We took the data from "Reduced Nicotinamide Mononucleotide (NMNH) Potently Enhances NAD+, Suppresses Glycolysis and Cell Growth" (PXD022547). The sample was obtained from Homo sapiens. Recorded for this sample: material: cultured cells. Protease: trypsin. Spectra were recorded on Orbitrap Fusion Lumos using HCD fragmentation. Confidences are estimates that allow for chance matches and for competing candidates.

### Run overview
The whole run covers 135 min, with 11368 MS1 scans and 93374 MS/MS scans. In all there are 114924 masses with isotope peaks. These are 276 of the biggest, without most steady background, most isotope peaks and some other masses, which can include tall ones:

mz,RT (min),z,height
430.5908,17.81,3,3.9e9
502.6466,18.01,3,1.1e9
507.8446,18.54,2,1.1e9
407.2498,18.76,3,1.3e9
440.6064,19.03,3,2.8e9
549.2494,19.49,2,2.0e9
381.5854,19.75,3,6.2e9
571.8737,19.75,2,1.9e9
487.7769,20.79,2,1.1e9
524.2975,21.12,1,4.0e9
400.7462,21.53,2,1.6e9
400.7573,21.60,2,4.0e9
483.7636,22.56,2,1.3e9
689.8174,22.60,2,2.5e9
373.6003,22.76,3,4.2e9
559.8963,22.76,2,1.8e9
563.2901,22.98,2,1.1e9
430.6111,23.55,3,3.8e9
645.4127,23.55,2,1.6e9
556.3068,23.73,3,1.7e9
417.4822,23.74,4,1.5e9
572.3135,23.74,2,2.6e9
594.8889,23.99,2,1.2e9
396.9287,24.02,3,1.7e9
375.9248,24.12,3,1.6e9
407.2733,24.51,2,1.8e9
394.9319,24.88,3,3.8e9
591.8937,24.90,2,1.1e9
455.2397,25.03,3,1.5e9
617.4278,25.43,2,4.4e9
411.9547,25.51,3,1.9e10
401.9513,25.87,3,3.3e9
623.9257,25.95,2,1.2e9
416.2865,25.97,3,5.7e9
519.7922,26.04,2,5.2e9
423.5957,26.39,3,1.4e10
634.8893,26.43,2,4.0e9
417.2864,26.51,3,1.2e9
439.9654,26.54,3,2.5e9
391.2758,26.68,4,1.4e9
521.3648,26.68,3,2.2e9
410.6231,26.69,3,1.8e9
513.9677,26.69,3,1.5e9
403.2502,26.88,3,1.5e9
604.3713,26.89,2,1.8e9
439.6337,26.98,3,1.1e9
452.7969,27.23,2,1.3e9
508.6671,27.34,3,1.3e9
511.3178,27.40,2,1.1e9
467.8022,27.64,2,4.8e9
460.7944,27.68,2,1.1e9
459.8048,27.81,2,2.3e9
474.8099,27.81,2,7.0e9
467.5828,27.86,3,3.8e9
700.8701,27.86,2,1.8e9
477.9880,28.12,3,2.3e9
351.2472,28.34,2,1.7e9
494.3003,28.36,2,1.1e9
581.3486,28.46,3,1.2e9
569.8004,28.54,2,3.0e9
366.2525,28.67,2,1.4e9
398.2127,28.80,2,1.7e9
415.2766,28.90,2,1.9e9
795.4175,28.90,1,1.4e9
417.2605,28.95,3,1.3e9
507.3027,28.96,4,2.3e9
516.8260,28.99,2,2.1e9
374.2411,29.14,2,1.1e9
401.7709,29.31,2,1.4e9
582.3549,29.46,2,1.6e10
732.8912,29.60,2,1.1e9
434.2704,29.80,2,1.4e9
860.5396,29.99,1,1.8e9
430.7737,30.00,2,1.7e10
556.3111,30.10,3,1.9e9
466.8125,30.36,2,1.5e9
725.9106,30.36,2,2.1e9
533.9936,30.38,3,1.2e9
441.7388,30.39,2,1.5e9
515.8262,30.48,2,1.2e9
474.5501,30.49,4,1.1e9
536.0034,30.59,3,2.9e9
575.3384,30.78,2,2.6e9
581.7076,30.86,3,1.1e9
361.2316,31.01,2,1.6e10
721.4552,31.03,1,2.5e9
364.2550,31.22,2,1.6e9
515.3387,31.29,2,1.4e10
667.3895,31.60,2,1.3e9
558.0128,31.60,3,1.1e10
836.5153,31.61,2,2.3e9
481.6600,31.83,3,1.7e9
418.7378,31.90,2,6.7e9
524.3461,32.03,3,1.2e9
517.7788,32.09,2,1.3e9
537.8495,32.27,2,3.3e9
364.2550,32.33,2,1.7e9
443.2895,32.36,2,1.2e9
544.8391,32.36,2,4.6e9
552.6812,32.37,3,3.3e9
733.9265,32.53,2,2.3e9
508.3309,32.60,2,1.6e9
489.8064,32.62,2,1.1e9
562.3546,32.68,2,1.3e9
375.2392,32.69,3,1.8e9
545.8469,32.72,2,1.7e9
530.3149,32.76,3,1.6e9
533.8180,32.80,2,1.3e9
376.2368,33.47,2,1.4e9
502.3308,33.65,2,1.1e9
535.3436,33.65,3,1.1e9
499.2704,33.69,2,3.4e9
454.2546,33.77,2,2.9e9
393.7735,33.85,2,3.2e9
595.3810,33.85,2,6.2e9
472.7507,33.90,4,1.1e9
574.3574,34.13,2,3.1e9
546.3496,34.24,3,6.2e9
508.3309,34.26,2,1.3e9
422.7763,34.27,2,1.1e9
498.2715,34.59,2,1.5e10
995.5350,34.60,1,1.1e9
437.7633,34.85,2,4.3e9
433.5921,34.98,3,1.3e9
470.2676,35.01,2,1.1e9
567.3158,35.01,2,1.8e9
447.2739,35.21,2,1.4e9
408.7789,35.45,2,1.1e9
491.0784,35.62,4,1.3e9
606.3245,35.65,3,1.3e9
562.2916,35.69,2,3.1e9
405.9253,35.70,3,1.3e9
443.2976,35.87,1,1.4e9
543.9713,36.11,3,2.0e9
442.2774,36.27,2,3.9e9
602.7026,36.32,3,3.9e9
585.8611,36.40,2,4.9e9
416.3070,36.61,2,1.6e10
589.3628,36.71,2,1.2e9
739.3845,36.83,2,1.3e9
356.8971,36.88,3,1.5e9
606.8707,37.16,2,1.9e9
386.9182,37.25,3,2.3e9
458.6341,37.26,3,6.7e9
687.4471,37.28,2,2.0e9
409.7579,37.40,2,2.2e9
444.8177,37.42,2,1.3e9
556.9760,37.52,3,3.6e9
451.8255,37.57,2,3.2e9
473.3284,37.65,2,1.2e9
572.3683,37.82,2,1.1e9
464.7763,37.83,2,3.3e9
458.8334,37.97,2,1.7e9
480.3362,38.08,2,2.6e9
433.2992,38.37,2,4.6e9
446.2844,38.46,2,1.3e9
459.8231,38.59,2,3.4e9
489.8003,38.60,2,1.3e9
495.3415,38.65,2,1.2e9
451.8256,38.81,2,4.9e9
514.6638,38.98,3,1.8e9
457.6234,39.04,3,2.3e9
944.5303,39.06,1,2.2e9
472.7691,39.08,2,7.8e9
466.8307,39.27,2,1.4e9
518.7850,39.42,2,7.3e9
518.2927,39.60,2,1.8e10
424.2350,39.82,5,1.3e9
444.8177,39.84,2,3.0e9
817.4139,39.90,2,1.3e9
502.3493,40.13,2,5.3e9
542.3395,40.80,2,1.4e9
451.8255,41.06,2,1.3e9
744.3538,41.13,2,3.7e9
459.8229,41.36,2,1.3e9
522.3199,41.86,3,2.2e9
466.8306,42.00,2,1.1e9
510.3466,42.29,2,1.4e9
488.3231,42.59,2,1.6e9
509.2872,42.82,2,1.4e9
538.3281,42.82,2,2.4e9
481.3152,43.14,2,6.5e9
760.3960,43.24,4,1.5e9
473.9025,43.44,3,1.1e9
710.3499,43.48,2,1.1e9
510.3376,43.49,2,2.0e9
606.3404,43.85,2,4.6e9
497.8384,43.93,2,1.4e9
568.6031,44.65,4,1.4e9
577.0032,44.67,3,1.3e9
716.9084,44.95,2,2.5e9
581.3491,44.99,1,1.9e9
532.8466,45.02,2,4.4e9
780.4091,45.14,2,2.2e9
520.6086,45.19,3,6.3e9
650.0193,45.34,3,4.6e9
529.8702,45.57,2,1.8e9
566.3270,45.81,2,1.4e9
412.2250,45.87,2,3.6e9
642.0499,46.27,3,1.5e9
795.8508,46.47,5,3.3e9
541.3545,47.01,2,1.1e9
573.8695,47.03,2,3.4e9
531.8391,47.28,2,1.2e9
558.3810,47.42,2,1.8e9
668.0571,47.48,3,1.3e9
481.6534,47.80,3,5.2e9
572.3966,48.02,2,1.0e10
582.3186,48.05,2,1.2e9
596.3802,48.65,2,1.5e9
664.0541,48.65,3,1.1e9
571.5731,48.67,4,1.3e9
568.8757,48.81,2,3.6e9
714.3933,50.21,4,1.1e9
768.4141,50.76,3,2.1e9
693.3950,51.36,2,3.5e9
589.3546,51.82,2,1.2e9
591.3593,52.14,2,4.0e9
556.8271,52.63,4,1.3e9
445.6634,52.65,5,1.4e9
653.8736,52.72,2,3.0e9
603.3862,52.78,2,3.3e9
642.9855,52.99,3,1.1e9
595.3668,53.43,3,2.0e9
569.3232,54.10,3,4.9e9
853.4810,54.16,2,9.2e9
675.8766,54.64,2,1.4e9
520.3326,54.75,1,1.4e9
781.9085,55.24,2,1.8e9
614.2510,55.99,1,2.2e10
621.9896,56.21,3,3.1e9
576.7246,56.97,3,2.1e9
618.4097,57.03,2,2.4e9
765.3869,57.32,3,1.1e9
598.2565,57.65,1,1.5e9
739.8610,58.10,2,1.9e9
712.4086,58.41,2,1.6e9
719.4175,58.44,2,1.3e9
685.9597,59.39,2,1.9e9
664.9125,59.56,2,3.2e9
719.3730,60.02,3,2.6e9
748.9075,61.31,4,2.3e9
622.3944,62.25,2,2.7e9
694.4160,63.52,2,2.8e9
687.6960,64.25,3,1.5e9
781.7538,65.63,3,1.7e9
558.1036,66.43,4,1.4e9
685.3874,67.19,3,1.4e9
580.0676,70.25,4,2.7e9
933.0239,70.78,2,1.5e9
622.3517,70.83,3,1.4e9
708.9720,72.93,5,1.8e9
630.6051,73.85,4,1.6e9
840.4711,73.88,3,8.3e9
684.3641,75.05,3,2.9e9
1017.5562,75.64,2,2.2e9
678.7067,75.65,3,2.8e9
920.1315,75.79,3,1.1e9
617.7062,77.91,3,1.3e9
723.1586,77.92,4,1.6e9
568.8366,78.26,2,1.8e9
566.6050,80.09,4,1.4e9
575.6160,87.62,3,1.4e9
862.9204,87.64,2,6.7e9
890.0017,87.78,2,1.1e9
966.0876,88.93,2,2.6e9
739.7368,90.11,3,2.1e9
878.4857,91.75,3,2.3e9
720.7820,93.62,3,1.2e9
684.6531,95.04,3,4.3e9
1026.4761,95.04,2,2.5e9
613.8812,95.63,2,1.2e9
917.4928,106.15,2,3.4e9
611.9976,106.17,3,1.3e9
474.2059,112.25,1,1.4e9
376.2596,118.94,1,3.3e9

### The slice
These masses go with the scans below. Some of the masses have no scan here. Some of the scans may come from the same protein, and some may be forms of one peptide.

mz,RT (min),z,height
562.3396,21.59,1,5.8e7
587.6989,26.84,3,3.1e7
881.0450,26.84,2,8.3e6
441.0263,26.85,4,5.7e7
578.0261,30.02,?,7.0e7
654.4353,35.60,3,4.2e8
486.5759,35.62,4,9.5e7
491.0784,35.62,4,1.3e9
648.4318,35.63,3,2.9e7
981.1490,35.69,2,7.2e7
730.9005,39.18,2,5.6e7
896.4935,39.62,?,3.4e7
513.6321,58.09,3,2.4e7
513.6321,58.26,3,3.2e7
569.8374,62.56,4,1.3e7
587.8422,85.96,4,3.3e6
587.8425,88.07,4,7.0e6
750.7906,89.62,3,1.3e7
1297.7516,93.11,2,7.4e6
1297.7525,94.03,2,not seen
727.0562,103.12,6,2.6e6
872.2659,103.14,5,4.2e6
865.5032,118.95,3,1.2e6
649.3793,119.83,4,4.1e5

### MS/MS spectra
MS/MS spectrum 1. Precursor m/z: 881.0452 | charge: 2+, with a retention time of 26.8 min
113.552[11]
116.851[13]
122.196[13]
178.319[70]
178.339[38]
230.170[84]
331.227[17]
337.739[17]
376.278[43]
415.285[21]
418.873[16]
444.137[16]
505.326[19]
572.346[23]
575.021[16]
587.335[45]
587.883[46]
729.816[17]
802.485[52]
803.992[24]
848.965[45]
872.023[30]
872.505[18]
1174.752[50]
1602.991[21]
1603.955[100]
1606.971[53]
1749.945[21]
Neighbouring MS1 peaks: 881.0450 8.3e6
Peak assignments:
ion	m/z
y1	376.278
y2	505.326
y6	1174.752
y6++	587.883
b2	415.285
b4	587.335
b7++	572.346
cleaved tag	230.170
Top hit: GK(tmt)GDK(tmt)AQIEK(tmt) (very high, 99%)

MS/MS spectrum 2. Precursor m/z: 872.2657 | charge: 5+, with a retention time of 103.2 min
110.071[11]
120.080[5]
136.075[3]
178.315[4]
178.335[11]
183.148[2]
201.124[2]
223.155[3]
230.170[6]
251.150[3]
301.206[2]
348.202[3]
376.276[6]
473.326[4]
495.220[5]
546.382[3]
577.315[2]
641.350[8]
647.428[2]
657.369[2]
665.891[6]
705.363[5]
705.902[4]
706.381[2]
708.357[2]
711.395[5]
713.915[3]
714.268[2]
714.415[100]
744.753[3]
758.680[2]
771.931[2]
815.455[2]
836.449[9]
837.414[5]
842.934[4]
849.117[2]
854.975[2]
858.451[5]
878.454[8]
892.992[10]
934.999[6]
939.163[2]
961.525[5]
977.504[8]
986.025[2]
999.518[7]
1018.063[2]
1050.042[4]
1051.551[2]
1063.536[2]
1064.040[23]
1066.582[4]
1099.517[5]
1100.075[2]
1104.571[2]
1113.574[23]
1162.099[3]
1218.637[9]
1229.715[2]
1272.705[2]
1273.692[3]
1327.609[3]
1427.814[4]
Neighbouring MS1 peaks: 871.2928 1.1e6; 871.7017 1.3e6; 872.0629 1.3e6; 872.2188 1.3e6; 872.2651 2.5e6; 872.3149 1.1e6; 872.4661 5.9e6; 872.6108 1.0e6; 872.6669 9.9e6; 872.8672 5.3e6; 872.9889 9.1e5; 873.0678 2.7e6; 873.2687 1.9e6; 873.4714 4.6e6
Peak assignments:
ion	m/z
y1	376.276
y9++	665.891
y10	1427.814
y10++	714.415
y11++	771.931
y12++	836.449
y13++	892.992
y14++	961.525
y14+++	641.350
y15++	1018.063
y16++	1066.582
y16+++	711.395
b1	301.206
b3	577.315
b4	708.357
b9	1327.609
b10++	842.934
b11++	878.454
b12++	934.999
b13++	999.518
b14++	1064.040
b15++	1113.574
b16++	1162.099
b17++	1218.637
b18+++	858.451
b20+++	939.163
b21+++	977.504
y9-NH3++	657.369
y10-NH3++	705.902
b15-H2O++	1104.571
int. SL	201.124
int. IH-CO	223.155
int. IH	251.150
int. PIH	348.202
int. HIED	495.220
immonium H	110.071
immonium F	120.080
cleaved tag	230.170
Top hit: (tmt)-AFEMEFDLDK(tmt)ALEEVPIHIEDPPFPSLRQEK(tmt) (very high, 99%)

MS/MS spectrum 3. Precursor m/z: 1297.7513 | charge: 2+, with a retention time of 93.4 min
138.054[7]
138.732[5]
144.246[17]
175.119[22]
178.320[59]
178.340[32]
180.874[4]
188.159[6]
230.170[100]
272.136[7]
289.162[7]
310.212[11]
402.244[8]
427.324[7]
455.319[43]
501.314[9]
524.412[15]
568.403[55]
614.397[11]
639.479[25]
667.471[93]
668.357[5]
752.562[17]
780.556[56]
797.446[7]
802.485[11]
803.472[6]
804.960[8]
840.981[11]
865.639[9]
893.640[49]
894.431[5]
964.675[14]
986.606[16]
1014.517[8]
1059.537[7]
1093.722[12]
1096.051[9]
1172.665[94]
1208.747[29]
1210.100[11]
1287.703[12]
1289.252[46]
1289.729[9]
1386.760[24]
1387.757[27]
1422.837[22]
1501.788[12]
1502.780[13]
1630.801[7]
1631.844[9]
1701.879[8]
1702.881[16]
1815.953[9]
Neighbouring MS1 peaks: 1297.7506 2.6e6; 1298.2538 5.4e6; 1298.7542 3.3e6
Peak assignments:
ion	m/z
y1	175.119
y2	289.162
y3	402.244
y4	501.314
y5	614.397
y7	802.485
y9	986.606
y11	1172.665
y12	1287.703
y13	1386.760
y14	1501.788
y16	1701.879
b2	455.319
b3	568.403
b4	667.471
b5	780.556
b6	893.640
b7	964.675
b8	1093.722
b9	1208.747
b11	1422.837
b13++	804.960
y2-NH3	272.136
a2	427.324
a4	639.479
a5	752.562
a6	865.639
p-NH3++	1289.252
int. PLV	310.212
cleaved tag	230.170
y13 13C	1387.757
y14 13C	1502.780
y16 13C	1702.881
Top hit: K(tmt)PLVIIAEDVDGEALSTLVLNR (very high, 99%)

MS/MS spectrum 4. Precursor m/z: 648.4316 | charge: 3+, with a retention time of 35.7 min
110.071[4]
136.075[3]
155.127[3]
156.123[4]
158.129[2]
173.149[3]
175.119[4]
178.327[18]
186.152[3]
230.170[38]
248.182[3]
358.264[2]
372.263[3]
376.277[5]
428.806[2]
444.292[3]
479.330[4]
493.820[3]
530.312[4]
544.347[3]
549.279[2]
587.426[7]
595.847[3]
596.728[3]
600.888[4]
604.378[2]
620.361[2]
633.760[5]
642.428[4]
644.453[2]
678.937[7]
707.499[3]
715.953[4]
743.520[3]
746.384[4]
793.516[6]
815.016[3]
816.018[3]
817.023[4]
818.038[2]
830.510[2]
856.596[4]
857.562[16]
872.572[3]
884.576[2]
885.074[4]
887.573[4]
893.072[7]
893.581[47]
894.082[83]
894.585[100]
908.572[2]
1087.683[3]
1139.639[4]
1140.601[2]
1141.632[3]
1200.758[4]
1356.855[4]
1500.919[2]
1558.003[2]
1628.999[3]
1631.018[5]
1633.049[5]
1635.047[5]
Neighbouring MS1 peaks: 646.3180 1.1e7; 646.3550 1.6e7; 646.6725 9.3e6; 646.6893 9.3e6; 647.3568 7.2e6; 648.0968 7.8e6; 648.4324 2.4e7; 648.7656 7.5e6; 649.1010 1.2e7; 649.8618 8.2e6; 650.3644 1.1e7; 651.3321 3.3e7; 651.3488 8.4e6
Peak assignments:
ion	m/z
y1	376.277
y3	530.312
y4	887.573
y4++	444.292
y5++	493.820
y6	1087.683
y6++	544.347
y7	1200.758
y7++	600.888
y9	1356.855
y9++	678.937
b1	587.426
b2	644.453
b3	743.520
b3++	372.263
b4	856.596
b4++	428.806
b5++	479.330
b7++	707.499
y1-H2O	358.264
p-H2O+++	642.428
cleaved tag	230.170
Top hit: (tmt)-K(tmt)GVITVK(tmt)D(-h2o)GK(tmt) (low, 40%)

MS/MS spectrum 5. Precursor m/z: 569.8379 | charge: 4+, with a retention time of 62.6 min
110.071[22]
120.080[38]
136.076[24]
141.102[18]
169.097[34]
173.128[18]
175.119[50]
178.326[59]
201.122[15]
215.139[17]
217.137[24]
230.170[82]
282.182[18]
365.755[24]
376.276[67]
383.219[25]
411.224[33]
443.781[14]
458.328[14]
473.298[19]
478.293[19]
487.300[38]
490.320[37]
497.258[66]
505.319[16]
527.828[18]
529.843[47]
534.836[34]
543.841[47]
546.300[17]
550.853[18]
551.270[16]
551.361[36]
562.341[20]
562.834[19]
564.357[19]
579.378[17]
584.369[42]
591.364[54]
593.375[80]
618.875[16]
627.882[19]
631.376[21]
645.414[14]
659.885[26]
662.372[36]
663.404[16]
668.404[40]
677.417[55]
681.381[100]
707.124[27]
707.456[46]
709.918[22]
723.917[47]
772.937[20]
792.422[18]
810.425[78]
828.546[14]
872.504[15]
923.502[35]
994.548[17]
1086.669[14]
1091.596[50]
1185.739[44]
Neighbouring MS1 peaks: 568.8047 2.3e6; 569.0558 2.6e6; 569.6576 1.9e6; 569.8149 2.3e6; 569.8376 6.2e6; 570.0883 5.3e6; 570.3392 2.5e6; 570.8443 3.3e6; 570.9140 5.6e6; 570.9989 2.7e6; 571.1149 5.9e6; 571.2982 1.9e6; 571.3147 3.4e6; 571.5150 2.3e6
Peak assignments:
ion	m/z
y1	175.119
y3	383.219
y4	497.258
y6	681.381
y7	810.425
y8	923.502
y9	994.548
y10	1091.596
y10++	546.300
b4	645.414
b6++	443.781
b7++	487.300
b8	1086.669
b8++	543.841
b9	1185.739
b9++	593.375
b11++	677.417
y5-NH3	551.270
y7-H2O	792.422
b7-H2O++	478.293
b8-H2O++	534.836
b9-H2O++	584.369
b11-H2O++	668.404
int. PA-CO	141.102
int. PA	169.097
int. IS-CO	173.128
int. IS	201.122
int. PAL	282.182
int. PALE	411.224
immonium H	110.071
cleaved tag	230.170
Top hit: (tmt)-KISSIQSIVPALEIANAHR (very high, 98%)

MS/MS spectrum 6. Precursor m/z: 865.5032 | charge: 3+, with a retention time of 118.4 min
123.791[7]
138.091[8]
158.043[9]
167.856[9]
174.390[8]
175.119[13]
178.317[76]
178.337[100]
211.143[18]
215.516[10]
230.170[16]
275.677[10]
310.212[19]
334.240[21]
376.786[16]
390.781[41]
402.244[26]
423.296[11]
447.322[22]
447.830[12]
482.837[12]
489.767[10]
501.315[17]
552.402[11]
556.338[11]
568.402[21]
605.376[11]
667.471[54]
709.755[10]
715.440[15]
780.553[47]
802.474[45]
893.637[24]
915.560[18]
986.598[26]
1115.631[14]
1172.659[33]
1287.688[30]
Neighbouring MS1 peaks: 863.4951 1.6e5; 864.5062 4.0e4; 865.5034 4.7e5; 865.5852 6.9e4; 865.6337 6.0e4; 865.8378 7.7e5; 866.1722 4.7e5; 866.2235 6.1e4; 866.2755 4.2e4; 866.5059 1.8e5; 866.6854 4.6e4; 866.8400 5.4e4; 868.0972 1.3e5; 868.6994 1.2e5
Same neutral mass as scan 3, at another charge, but 25 min later. Shared peaks include scan 3's b6, y1, y3, y4, y7, y9, y11 and y12.
Peak assignments:
ion	m/z
y1	175.119
y3	402.244
y4	501.315
y6	715.440
y7	802.474
y8	915.560
y9	986.598
y10	1115.631
y11	1172.659
y12	1287.688
b3	568.402
b4	667.471
b4++	334.240
b5	780.553
b5++	390.781
b6	893.637
b6++	447.322
b7++	482.837
int. PL	211.143
int. PLV	310.212
int. PLVI	423.296
cleaved tag	230.170
Top hit: K(tmt)PLVIIAEDVDGEALSTLVLNR (moderate, 75%); (tmt)-KPLVIIAEDVDGEALSTLVLNR (very low, 25%)
Positional isomers that this scan does not fully resolve.

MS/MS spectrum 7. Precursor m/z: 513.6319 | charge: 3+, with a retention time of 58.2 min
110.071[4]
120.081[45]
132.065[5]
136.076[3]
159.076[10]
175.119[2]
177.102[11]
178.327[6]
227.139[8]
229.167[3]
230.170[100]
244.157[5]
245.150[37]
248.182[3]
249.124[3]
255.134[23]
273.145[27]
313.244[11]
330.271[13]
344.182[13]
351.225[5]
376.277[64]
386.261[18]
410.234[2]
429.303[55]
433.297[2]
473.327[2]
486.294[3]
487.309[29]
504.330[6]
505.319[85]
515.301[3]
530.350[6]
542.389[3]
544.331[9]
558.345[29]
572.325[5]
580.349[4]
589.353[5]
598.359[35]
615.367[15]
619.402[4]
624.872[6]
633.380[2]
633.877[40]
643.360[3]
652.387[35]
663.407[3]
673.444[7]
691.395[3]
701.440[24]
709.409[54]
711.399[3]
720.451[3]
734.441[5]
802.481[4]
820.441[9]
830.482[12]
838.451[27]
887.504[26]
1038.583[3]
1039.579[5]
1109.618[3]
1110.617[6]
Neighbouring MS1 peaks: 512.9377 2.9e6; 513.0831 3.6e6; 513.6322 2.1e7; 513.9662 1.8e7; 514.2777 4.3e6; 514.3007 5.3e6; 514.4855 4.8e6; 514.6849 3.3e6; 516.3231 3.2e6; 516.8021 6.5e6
Peak assignments:
ion	m/z
y1	376.277
y2	505.319
y3	652.387
y4	709.409
y5	838.451
b4	701.440
b4++	351.225
b5	830.482
b6	887.504
y2-H2O	487.309
y2-H2O++	244.157
y4-H2O	691.395
y5-H2O	820.441
a3	473.327
a4	673.444
immonium F	120.081
cleaved tag	230.170
Top hit: (tmt)-SIAK(lac)EGFEK(tmt) (moderate, 75%)

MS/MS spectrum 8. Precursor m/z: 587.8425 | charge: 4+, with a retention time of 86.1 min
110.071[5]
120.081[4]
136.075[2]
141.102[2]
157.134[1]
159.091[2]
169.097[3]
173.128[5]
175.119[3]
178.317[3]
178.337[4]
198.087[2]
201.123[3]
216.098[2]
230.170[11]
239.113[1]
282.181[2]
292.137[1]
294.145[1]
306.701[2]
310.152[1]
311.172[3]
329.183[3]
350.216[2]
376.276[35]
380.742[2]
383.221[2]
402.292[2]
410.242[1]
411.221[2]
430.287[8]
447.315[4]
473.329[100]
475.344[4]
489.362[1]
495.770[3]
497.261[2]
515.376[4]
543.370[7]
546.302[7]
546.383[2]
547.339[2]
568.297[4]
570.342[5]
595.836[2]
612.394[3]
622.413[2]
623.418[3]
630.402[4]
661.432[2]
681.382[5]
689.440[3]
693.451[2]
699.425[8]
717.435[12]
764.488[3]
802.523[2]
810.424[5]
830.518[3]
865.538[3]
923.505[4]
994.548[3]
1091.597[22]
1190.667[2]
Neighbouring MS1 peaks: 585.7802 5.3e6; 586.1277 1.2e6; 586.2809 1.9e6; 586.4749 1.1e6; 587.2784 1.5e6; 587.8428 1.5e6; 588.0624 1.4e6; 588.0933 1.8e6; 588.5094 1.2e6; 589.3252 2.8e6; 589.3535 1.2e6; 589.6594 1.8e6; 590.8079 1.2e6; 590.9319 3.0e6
Against scan 5, this peptide measures about 72.02 Da heavier. Recurring here: scan 5's y3, y4, y6, y7, y8, y9, y10 and y10++. Moved by the same mass: that scan's b4 to 717.435.
Peak assignments:
ion	m/z
y1	175.119
y3	383.221
y4	497.261
y5	568.297
y6	681.382
y7	810.424
y8	923.505
y9	994.548
y10	1091.597
y10++	546.302
y11	1190.667
y11++	595.836
b1	430.287
b2	543.370
b3	630.402
b4	717.435
b5	830.518
b3-H2O	612.394
b3-H2O++	306.701
b4-H2O	699.425
b4-H2O++	350.216
a1	402.292
a2	515.376
a4	689.440
a5	802.523
int. PAL	282.181
int. SIQ-H2O	311.172
int. SIQ	329.183
int. PALE	411.221
immonium H	110.071
cleaved tag	230.170
Top hit: (tmt)-K(lac)ISSIQSIVPALEIANAHR (moderate, 75%)

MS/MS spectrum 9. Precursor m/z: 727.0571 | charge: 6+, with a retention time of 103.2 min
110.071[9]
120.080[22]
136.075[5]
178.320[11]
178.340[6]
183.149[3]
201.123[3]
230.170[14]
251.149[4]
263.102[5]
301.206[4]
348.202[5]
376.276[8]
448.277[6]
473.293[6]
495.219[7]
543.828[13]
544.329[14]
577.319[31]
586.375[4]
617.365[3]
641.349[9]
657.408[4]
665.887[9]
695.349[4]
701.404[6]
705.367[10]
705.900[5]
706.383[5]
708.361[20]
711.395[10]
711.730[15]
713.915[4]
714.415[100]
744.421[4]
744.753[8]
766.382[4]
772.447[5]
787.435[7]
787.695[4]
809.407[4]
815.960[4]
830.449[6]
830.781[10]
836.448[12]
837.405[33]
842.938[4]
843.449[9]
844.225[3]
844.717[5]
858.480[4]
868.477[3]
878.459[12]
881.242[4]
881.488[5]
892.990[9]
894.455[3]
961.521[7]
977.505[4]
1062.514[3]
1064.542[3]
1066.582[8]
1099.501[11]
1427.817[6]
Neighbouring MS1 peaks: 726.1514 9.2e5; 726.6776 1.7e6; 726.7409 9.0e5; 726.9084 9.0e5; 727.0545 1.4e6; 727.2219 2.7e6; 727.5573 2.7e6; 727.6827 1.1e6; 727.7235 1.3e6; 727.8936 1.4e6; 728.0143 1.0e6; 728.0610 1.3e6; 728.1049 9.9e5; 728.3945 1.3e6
Same neutral mass as scan 2, in a different charge state and at about the same time. Shared peaks include that scan's y10, y10++, y12++, y13++, y14++, y14+++, y16++ and y16+++.
Peak assignments:
ion	m/z
y1	376.276
y7++	543.828
y8++	617.365
y9++	665.887
y10	1427.817
y10++	714.415
y12++	836.448
y13++	892.990
y14++	961.521
y14+++	641.349
y16++	1066.582
y16+++	711.395
y17+++	744.421
y18+++	787.435
y19+++	830.449
b1	301.206
b2	448.277
b3	577.319
b4	708.361
b5	837.405
b7	1099.501
b10++	842.938
b11++	878.459
b21+++	977.505
y4-NH3	772.447
y10-NH3++	705.900
a5	809.407
int. SL	201.123
int. IH	251.149
int. FD	263.102
int. PIH	348.202
int. DK(tmt)	473.293
int. HIED	495.219
int. DK(tmt)A	544.329
int. LDK(tmt)	586.375
int. DLDK(tmt)	701.404
immonium H	110.071
immonium F	120.080
cleaved tag	230.170
y16+++ 13C	711.730
y17+++ 13C	744.753
y19+++ 13C	830.781
Top hit: (tmt)-AFEMEFDLDK(tmt)ALEEVPIHIEDPPFPSLRQEK(tmt) (very high, 99%)

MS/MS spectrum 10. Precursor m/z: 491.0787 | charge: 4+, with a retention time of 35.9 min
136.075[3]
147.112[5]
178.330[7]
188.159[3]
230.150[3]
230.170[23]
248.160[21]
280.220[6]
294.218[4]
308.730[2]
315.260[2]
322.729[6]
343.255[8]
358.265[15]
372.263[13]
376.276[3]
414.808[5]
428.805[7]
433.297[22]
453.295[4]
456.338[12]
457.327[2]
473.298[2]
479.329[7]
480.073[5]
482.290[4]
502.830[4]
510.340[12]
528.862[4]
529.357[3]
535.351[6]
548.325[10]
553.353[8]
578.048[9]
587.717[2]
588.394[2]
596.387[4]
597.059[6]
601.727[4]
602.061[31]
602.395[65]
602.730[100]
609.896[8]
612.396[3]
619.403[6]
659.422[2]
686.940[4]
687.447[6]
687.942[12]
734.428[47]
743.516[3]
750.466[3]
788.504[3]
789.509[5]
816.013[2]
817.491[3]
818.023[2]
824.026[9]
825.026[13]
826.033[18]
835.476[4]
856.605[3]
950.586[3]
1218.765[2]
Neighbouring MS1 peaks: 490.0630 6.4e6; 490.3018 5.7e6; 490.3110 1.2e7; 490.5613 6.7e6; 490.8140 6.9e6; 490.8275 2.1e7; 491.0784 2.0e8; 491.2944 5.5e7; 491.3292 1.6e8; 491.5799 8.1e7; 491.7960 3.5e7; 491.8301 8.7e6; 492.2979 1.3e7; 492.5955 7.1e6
Peak assignments:
ion	m/z
y1	376.276
y2	433.297
y3	548.325
y4++	453.295
y5++	502.830
y6++	553.353
y7++	609.896
y9++	687.942
b1++	294.218
b2++	322.729
b3	743.516
b3++	372.263
b4	856.605
b4++	428.805
b5++	479.329
b6++	528.862
b8+++	510.340
y1-H2O	358.265
cleaved tag	230.170
Top hit: (tmt)-K(tmt)GVITVK(tmt)DGK(tmt) (very high, 99%)

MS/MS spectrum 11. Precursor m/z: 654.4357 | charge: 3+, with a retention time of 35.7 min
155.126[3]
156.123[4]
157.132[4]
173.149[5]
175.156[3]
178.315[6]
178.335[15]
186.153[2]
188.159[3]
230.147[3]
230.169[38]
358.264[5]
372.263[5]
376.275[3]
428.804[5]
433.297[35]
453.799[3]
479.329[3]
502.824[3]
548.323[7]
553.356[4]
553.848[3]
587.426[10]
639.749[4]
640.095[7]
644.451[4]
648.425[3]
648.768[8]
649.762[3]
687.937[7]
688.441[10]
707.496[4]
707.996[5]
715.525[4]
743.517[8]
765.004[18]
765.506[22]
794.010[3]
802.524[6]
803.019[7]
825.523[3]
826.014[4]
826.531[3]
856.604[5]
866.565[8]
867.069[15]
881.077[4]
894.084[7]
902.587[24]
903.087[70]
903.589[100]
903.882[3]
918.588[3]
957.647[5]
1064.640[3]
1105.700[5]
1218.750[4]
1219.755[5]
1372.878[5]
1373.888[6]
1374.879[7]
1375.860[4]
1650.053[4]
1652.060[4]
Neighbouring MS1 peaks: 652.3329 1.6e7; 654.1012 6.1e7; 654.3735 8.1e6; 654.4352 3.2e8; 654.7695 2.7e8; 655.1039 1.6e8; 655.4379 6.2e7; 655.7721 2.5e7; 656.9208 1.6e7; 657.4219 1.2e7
Same neutral mass as scan 10, in a different charge state and at about the same time. Recurring here: scan 10's b4++, b5++, y1, y2, y3, y5++, y6++ and y9++.
Peak assignments:
ion	m/z
y1	376.275
y2	433.297
y3	548.323
y5++	502.824
y6	1105.700
y6++	553.356
y9	1374.879
y9++	687.937
b1	587.426
b2	644.451
b3	743.517
b3++	372.263
b4	856.604
b4++	428.804
b5	957.647
b5++	479.329
b7++	707.496
b8++	765.004
y1-H2O	358.264
a3	715.525
p-H2O+++	648.425
p-NH3+++	648.768
cleaved tag	230.169
y9++ 13C	688.441
b7++ 13C	707.996
b8++ 13C	765.506
Top hit: (tmt)-K(tmt)GVITVK(tmt)DGK(tmt) (very high, 99%)

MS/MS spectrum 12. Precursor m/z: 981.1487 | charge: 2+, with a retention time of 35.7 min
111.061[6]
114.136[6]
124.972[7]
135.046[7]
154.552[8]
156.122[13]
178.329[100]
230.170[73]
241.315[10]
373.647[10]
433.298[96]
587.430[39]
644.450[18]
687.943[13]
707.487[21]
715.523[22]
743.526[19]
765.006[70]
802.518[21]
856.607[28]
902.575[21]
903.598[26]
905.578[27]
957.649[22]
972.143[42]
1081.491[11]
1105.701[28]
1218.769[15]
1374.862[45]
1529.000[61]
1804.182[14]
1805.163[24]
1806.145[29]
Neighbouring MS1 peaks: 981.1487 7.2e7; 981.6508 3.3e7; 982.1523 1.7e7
Same neutral mass as scan 11, in a different charge state and at about the same time. Shared peaks include scan 11's b4, b5, b7++, b8++, y2, y6, y9 and y9++.
Peak assignments:
ion	m/z
y2	433.298
y4	905.578
y6	1105.701
y7	1218.769
y9	1374.862
y9++	687.943
b1	587.430
b2	644.450
b3	743.526
b4	856.607
b5	957.649
b7++	707.487
b8	1529.000
b8++	765.006
a3	715.523
p-H2O++	972.143
cleaved tag	230.170
Top hit: (tmt)-K(tmt)GVITVK(tmt)DGK(tmt) (very high, 99%)

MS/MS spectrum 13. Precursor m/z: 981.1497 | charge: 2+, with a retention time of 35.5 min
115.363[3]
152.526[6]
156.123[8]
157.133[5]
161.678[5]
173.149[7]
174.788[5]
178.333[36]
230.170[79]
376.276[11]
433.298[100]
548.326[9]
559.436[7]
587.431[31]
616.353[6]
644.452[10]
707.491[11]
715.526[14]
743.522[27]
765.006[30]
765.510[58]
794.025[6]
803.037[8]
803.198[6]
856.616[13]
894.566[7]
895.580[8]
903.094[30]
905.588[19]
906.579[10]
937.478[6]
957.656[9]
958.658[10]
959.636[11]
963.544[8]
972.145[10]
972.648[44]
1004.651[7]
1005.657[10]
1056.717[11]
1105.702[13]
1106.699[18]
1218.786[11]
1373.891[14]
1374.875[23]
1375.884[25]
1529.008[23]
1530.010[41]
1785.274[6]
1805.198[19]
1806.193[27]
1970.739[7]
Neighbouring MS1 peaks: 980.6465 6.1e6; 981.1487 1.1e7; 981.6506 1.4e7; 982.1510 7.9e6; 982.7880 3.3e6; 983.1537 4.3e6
Same neutral mass as scan 11, in a different charge state and at about the same time. Recurring here: that scan's b5, b7++, b8++, y1, y2, y3, y6 and y9.
Peak assignments:
ion	m/z
y1	376.276
y2	433.298
y3	548.326
y4	905.588
y5	1004.651
y6	1105.702
y7	1218.786
y9	1374.875
b1	587.431
b2	644.452
b3	743.522
b4	856.616
b5	957.656
b6	1056.717
b7++	707.491
b8	1529.008
b8++	765.006
a1	559.436
a3	715.526
p-H2O++	972.145
p-NH3++	972.648
cleaved tag	230.170
b5 13C	958.658
y6 13C	1106.699
y9 13C	1375.884
b8 13C	1530.010
Top hit: (tmt)-K(tmt)GVITVK(tmt)DGK(tmt) (very high, 99%)

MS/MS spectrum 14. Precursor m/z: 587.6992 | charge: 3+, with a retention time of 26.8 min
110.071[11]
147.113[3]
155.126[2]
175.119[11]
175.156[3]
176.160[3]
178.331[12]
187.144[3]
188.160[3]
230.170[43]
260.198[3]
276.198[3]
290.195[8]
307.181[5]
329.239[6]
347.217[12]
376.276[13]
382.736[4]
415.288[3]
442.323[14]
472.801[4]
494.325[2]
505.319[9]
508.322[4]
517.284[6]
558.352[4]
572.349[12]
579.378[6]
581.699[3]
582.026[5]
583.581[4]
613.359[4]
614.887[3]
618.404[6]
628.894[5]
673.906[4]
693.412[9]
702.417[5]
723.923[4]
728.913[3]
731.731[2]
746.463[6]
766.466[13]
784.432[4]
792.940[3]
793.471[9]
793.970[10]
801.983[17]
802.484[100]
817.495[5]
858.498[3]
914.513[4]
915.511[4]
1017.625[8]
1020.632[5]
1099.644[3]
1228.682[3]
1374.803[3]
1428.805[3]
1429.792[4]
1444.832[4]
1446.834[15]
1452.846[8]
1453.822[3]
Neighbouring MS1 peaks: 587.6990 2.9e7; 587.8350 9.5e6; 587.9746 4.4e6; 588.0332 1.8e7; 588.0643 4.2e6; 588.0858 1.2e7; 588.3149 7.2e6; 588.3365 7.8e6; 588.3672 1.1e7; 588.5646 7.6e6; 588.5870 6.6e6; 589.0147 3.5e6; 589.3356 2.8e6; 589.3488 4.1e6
Same neutral mass as scan 1, at another charge and at about the same time. Recurring here: scan 1's b2, b7++, y1 and y2.
Peak assignments:
ion	m/z
y1	376.276
y2	505.319
y3	618.404
y4	746.463
y5	817.495
y8++	673.906
b2	415.288
b5++	472.801
b6++	508.322
b7++	572.349
b8++	628.894
b9++	693.412
p-H2O+++	581.699
p-NH3+++	582.026
cleaved tag	230.170
Top hit: GK(tmt)GDK(tmt)AQIEK(tmt) (very high, 99%)

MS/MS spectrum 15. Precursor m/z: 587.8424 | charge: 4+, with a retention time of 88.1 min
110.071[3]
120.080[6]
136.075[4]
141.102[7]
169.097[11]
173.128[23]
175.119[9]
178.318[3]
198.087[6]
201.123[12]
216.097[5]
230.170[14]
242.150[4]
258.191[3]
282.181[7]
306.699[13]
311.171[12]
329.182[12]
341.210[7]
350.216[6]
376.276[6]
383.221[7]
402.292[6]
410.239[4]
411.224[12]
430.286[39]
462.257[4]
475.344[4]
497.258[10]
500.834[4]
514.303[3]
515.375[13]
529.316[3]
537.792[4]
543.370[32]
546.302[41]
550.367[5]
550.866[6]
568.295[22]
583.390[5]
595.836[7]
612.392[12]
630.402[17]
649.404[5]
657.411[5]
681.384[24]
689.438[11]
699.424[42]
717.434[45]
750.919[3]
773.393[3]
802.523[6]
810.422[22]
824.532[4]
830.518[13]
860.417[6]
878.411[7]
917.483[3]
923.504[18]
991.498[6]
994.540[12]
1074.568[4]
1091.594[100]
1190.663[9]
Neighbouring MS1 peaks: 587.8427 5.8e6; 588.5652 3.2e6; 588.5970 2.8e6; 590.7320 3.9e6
Relative to scan 5, the neutral mass is about 72.02 Da heavier. The peaks in common include that scan's y1, y4, y6, y7, y8, y9, y10 and y10++. Shifted by that mass: that scan's b4 to 717.434.
Peak assignments:
ion	m/z
y1	175.119
y4	497.258
y5	568.295
y6	681.384
y7	810.422
y8	923.504
y8++	462.257
y9	994.540
y10	1091.594
y10++	546.302
y11	1190.663
y11++	595.836
b1	430.286
b2	543.370
b3	630.402
b4	717.434
b5	830.518
y10-NH3	1074.568
y10-NH3++	537.792
y14-H2O++	750.919
b3-H2O	612.392
b3-H2O++	306.699
b4-H2O	699.424
b4-H2O++	350.216
b7-H2O++	514.303
a1	402.292
a2	515.375
a4	689.438
a5	802.523
int. PA-CO	141.102
int. PA	169.097
int. IS-CO	173.128
int. QS-H2O	198.087
int. IS	201.123
int. QS	216.097
int. IQ	242.150
int. PAL	282.181
int. SIQ-H2O	311.171
int. SIQ	329.182
int. PALE	411.224
immonium H	110.071
cleaved tag	230.170
Top hit: (tmt)-K(lac)ISSIQSIVPALEIANAHR (moderate, 75%)

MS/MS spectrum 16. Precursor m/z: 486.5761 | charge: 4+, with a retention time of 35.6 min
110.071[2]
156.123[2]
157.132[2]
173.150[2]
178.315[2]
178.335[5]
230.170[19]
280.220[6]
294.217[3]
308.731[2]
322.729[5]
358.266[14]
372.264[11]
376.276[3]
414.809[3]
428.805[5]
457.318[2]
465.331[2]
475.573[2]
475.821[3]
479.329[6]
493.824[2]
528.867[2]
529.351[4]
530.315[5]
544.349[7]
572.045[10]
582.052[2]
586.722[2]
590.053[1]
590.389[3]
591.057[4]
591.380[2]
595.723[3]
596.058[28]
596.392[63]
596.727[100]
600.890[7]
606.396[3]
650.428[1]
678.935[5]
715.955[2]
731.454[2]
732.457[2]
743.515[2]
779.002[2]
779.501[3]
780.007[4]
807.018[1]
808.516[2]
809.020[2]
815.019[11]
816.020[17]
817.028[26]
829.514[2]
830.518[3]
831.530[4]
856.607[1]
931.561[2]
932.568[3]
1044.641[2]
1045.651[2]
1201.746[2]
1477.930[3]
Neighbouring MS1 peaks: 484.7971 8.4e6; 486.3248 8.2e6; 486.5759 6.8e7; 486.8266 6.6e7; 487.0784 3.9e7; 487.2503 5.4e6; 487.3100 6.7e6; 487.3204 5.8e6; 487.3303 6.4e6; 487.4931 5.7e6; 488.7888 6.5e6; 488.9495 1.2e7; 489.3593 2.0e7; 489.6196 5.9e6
Peak assignments:
ion	m/z
y1	376.276
y3	530.315
y5++	493.824
y6++	544.349
y7++	600.890
y8++	650.428
y9++	678.935
b1++	294.217
b2++	322.729
b3	743.515
b3++	372.264
b4	856.607
b4++	428.805
b5++	479.329
b6++	528.867
y1-H2O	358.266
cleaved tag	230.170
Top hit: (tmt)-K(tmt)GVITVK(tmt)D(-h2o)GK(tmt) (low, 40%)

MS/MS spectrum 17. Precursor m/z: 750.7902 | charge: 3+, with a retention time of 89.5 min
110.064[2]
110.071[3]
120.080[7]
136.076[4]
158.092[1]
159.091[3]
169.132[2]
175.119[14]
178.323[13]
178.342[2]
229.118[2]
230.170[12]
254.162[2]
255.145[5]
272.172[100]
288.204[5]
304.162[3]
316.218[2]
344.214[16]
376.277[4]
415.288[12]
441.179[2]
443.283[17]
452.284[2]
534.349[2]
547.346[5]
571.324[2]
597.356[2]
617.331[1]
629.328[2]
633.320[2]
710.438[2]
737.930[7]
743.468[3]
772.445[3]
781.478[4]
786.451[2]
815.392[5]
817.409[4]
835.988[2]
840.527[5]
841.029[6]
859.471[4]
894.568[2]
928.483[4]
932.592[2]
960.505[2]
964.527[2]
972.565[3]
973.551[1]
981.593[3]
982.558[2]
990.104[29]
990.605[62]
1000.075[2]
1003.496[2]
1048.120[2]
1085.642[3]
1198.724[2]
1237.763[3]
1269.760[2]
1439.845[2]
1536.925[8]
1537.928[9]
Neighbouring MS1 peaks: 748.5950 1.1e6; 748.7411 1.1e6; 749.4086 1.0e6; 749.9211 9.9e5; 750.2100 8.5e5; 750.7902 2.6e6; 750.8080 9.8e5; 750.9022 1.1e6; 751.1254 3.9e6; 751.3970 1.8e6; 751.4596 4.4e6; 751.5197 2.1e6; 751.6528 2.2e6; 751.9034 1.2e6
Peak assignments:
ion	m/z
y1	175.119
y2	272.172
y5	571.324
b1	344.214
b2	443.283
b4	597.356
b5	710.438
b6	781.478
b7	894.568
b12++	840.527
b14++	932.592
b15++	990.104
y1-NH3	158.092
y2-H2O	254.162
y2-NH3	255.145
b15-NH3++	981.593
a1	316.218
a2	415.288
int. LD	229.118
int. PGLAI	452.284
cleaved tag	230.170
b12++ 13C	841.029
b15++ 13C	990.605
Top hit: (tmt)-NVPGLAILLSK(tmt)DALDPR (very high, 99%)

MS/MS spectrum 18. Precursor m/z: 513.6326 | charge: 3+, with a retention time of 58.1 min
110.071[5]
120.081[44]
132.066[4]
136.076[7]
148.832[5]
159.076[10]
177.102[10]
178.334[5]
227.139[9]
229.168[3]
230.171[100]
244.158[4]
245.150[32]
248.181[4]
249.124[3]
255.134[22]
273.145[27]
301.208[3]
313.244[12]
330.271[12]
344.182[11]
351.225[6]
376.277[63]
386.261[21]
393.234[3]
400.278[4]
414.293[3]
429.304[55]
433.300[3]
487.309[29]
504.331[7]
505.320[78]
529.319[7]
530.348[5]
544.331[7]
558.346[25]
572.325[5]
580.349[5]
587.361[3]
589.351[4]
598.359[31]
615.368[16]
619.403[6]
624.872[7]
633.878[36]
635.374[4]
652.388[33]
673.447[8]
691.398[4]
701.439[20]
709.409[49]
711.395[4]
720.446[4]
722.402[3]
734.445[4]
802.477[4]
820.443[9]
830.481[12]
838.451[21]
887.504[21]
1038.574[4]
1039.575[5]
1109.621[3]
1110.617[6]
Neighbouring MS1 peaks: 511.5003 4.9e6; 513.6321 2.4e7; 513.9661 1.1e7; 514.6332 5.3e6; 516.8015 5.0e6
Peak assignments:
ion	m/z
y1	376.277
y2	505.320
y3	652.388
y4	709.409
y5	838.451
y6	1038.574
b4	701.439
b4++	351.225
b5	830.481
b6	887.504
y2-H2O	487.309
y2-H2O++	244.158
y4-H2O	691.398
y5-H2O	820.443
a4	673.447
immonium F	120.081
cleaved tag	230.171
Top hit: (tmt)-SIAK(lac)EGFEK(tmt) (moderate, 75%)

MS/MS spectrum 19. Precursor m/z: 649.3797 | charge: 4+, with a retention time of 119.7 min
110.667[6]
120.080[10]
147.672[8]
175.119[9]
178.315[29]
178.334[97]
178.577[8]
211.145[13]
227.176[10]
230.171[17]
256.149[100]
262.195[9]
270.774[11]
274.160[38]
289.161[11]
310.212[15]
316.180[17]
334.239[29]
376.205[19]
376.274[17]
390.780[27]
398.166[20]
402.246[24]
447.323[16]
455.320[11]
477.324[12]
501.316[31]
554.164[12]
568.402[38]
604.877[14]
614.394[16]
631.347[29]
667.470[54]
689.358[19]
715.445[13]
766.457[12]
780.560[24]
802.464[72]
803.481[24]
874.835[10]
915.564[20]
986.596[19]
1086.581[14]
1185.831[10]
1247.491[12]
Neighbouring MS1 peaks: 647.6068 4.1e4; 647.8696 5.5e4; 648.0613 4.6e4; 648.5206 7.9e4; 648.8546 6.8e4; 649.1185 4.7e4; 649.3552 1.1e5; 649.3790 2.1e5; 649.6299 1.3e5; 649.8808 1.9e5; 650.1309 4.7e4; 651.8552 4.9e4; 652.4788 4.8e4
Same neutral mass as scan 3, at another charge, but 26 min later. Recurring here: scan 3's b4, b5, y1, y2, y3, y4, y5 and y9.
Peak assignments:
ion	m/z
y1	175.119
y2	289.161
y3	402.246
y4	501.316
y5	614.394
y6	715.445
y8	915.564
y9	986.596
b2	455.320
b3	568.402
b4	667.470
b4++	334.239
b5	780.560
b5++	390.780
b6++	447.323
b9++	604.877
int. PL	211.145
int. II	227.176
int. PLV	310.212
cleaved tag	230.171
Top hit: K(tmt)PLVIIAEDVDGEALSTLVLNR (very high, 98%)

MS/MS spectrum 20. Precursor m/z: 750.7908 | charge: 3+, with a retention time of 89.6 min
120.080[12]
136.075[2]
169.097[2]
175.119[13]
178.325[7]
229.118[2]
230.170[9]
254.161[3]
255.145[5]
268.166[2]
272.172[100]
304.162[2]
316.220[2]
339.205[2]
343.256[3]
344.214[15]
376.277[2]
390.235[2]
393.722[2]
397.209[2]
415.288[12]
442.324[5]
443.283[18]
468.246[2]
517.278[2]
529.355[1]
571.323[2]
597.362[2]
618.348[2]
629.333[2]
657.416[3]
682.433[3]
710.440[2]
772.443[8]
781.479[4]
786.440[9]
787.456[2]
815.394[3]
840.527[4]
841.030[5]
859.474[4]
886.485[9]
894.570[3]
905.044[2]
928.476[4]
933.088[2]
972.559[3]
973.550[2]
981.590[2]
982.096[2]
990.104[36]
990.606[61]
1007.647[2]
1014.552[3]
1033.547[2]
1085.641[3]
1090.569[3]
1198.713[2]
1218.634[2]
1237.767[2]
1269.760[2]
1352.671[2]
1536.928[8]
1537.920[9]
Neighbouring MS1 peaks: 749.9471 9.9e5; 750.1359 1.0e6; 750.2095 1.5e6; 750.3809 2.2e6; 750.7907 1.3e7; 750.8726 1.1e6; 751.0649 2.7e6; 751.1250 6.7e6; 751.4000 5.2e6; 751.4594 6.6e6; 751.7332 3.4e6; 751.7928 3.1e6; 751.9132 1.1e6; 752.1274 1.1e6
The same precursor as scan 17 and at about the same time. The peaks in common include that scan's b5, b6, b7, b12++, b15++, y1, y2 and y5.
Peak assignments:
ion	m/z
y1	175.119
y2	272.172
y5	571.323
b1	344.214
b2	443.283
b4	597.362
b5	710.440
b6	781.479
b7	894.570
b8	1007.647
b12++	840.527
b15++	990.104
y2-H2O	254.161
y2-NH3	255.145
b15-NH3++	981.590
a1	316.220
a2	415.288
int. LD	229.118
int. PGL	268.166
int. PGLA	339.205
int. ALDP	397.209
int. K(tmt)DAL	657.416
cleaved tag	230.170
b12++ 13C	841.030
b15-NH3++ 13C	982.096
b15++ 13C	990.606
Top hit: (tmt)-NVPGLAILLSK(tmt)DALDPR (very high, 99%)

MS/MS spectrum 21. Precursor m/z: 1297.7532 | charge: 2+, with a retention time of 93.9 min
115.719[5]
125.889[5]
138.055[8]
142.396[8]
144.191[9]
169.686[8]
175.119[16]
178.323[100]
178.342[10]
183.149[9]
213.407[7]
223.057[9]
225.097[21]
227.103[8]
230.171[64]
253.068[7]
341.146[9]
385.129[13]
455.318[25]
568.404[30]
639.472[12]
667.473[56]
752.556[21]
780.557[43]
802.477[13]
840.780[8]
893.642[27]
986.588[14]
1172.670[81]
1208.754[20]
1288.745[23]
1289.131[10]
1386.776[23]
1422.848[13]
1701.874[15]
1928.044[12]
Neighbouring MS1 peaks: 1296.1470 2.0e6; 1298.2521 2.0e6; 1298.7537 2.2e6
Same neutral mass as scan 19, in a different charge state, but 26 min earlier. Shared peaks include that scan's b2, b3, b4, b5 and y1.
Peak assignments:
ion	m/z
y1	175.119
y7	802.477
y11	1172.670
y13	1386.776
y16	1701.874
y18	1928.044
b2	455.318
b3	568.404
b4	667.473
b5	780.557
b6	893.642
b9	1208.754
b11	1422.848
p-H2O++	1288.745
cleaved tag	230.171
Top hit: K(tmt)PLVIIAEDVDGEALSTLVLNR (high, 90%)

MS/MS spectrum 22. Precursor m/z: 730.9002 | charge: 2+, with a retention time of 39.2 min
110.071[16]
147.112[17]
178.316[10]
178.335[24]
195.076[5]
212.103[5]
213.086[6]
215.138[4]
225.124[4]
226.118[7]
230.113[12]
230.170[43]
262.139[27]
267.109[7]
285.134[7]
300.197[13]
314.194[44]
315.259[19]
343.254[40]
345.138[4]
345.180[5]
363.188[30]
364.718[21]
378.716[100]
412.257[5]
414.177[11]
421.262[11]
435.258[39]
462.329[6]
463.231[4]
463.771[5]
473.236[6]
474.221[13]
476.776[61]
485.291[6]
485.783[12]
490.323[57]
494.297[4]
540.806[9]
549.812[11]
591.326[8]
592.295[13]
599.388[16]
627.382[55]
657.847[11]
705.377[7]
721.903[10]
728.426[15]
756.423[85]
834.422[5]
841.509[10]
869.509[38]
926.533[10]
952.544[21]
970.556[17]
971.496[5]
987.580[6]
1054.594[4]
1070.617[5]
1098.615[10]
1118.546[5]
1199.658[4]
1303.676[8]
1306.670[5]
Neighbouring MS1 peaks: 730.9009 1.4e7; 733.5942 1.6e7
Peak assignments:
ion	m/z
y6	834.422
b4	627.382
b6	869.509
b6++	435.258
b7	970.556
b7++	485.783
y2-NH3	314.194
b7-H2O	952.544
b7-H2O++	476.776
a4	599.388
a6	841.509
p-H2O++	721.903
cleaved tag	230.170
Top hit: (tmt)-RPGSLETC(cam)RR (moderate, 80%)

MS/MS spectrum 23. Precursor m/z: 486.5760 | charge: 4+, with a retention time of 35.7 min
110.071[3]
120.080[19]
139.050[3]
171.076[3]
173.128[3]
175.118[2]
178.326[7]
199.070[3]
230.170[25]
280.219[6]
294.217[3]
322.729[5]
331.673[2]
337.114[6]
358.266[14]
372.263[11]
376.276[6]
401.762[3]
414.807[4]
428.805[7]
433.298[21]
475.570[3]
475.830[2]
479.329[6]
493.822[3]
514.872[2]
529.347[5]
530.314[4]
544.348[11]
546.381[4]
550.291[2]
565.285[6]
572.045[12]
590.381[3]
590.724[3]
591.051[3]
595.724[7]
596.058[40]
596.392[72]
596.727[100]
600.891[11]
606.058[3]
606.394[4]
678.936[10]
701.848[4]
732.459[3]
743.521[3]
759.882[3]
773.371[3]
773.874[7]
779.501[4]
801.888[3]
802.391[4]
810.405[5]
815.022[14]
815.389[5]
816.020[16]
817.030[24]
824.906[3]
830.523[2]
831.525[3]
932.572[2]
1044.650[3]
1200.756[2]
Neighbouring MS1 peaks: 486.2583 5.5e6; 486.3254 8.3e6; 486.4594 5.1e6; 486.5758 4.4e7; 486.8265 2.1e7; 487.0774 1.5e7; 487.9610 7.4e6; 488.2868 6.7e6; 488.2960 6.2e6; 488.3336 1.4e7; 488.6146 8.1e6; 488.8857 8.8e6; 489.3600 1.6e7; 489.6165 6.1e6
Relative to scan 12, this peptide measures about 18.01 Da lighter. The peaks in common include that scan's b3 and y2. Moved by the same mass, divided by the ion's charge: scan 12's y9++ to 678.936.
Peak assignments:
ion	m/z
y1	376.276
y2	433.298
y3	530.314
y5++	493.822
y6++	544.348
y7++	600.891
y9++	678.936
b1++	294.217
b2++	322.729
b3	743.521
b3++	372.263
b4++	428.805
b5++	479.329
y1-H2O	358.266
cleaved tag	230.170
Top hit: (tmt)-K(tmt)GVITVK(tmt)D(-h2o)GK(tmt) (high, 90%)

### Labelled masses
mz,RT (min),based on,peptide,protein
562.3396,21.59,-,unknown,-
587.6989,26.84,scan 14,GK(tmt)GDK(tmt)AQIEK(tmt),HSPD1
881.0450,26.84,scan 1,GK(tmt)GDK(tmt)AQIEK(tmt),HSPD1
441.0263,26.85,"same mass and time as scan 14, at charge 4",GK(tmt)GDK(tmt)AQIEK(tmt),HSPD1
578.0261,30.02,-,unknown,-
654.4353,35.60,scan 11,(tmt)-K(tmt)GVITVK(tmt)DGK(tmt),HSPD1
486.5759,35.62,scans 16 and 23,(tmt)-K(tmt)GVITVK(tmt)D(-h2o)GK(tmt),HSPD1
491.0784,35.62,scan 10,(tmt)-K(tmt)GVITVK(tmt)DGK(tmt),HSPD1
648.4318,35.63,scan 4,(tmt)-K(tmt)GVITVK(tmt)D(-h2o)GK(tmt) (only a guess),"HSPD1, if the peptide is right"
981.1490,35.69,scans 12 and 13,(tmt)-K(tmt)GVITVK(tmt)DGK(tmt),HSPD1
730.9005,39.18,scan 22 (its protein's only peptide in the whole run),(tmt)-RPGSLETC(cam)RR (uncertain),"CWF19L2, if the peptide is right (rests on one peptide)"
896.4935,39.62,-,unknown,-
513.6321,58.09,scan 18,(tmt)-SIAK(lac)EGFEK(tmt) (uncertain),"HSPD1, if the peptide is right"
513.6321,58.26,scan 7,(tmt)-SIAK(lac)EGFEK(tmt) (uncertain),"HSPD1, if the peptide is right"
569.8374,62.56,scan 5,(tmt)-KISSIQSIVPALEIANAHR,HSPD1
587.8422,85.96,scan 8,(tmt)-K(lac)ISSIQSIVPALEIANAHR (uncertain),"HSPD1, if the peptide is right"
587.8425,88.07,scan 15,(tmt)-K(lac)ISSIQSIVPALEIANAHR (uncertain),"HSPD1, if the peptide is right"
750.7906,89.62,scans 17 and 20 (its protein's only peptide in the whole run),(tmt)-NVPGLAILLSK(tmt)DALDPR,RPP25 (rests on one peptide)
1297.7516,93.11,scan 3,K(tmt)PLVIIAEDVDGEALSTLVLNR,HSPD1
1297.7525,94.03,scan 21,K(tmt)PLVIIAEDVDGEALSTLVLNR,HSPD1
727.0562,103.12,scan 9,(tmt)-AFEMEFDLDK(tmt)ALEEVPIHIEDPPFPSLRQEK(tmt),CARMIL1
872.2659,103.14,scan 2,(tmt)-AFEMEFDLDK(tmt)ALEEVPIHIEDPPFPSLRQEK(tmt),CARMIL1
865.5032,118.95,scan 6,K(tmt)PLVIIAEDVDGEALSTLVLNR (site uncertain),HSPD1
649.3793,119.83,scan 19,K(tmt)PLVIIAEDVDGEALSTLVLNR,HSPD1

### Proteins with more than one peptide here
- Scans 1, 3, 5, 6, 10, 11, 12, 13, 14, 19, 21 and 23: 4 peptides of 60 kDa heat shock protein, mitochondrial (HSPD1, P10809). These scans cover residues 196-205, 250-290 and 360-369 of its 573 residues. Scans 4, 7, 8, 15, 16 and 18 may belong here too.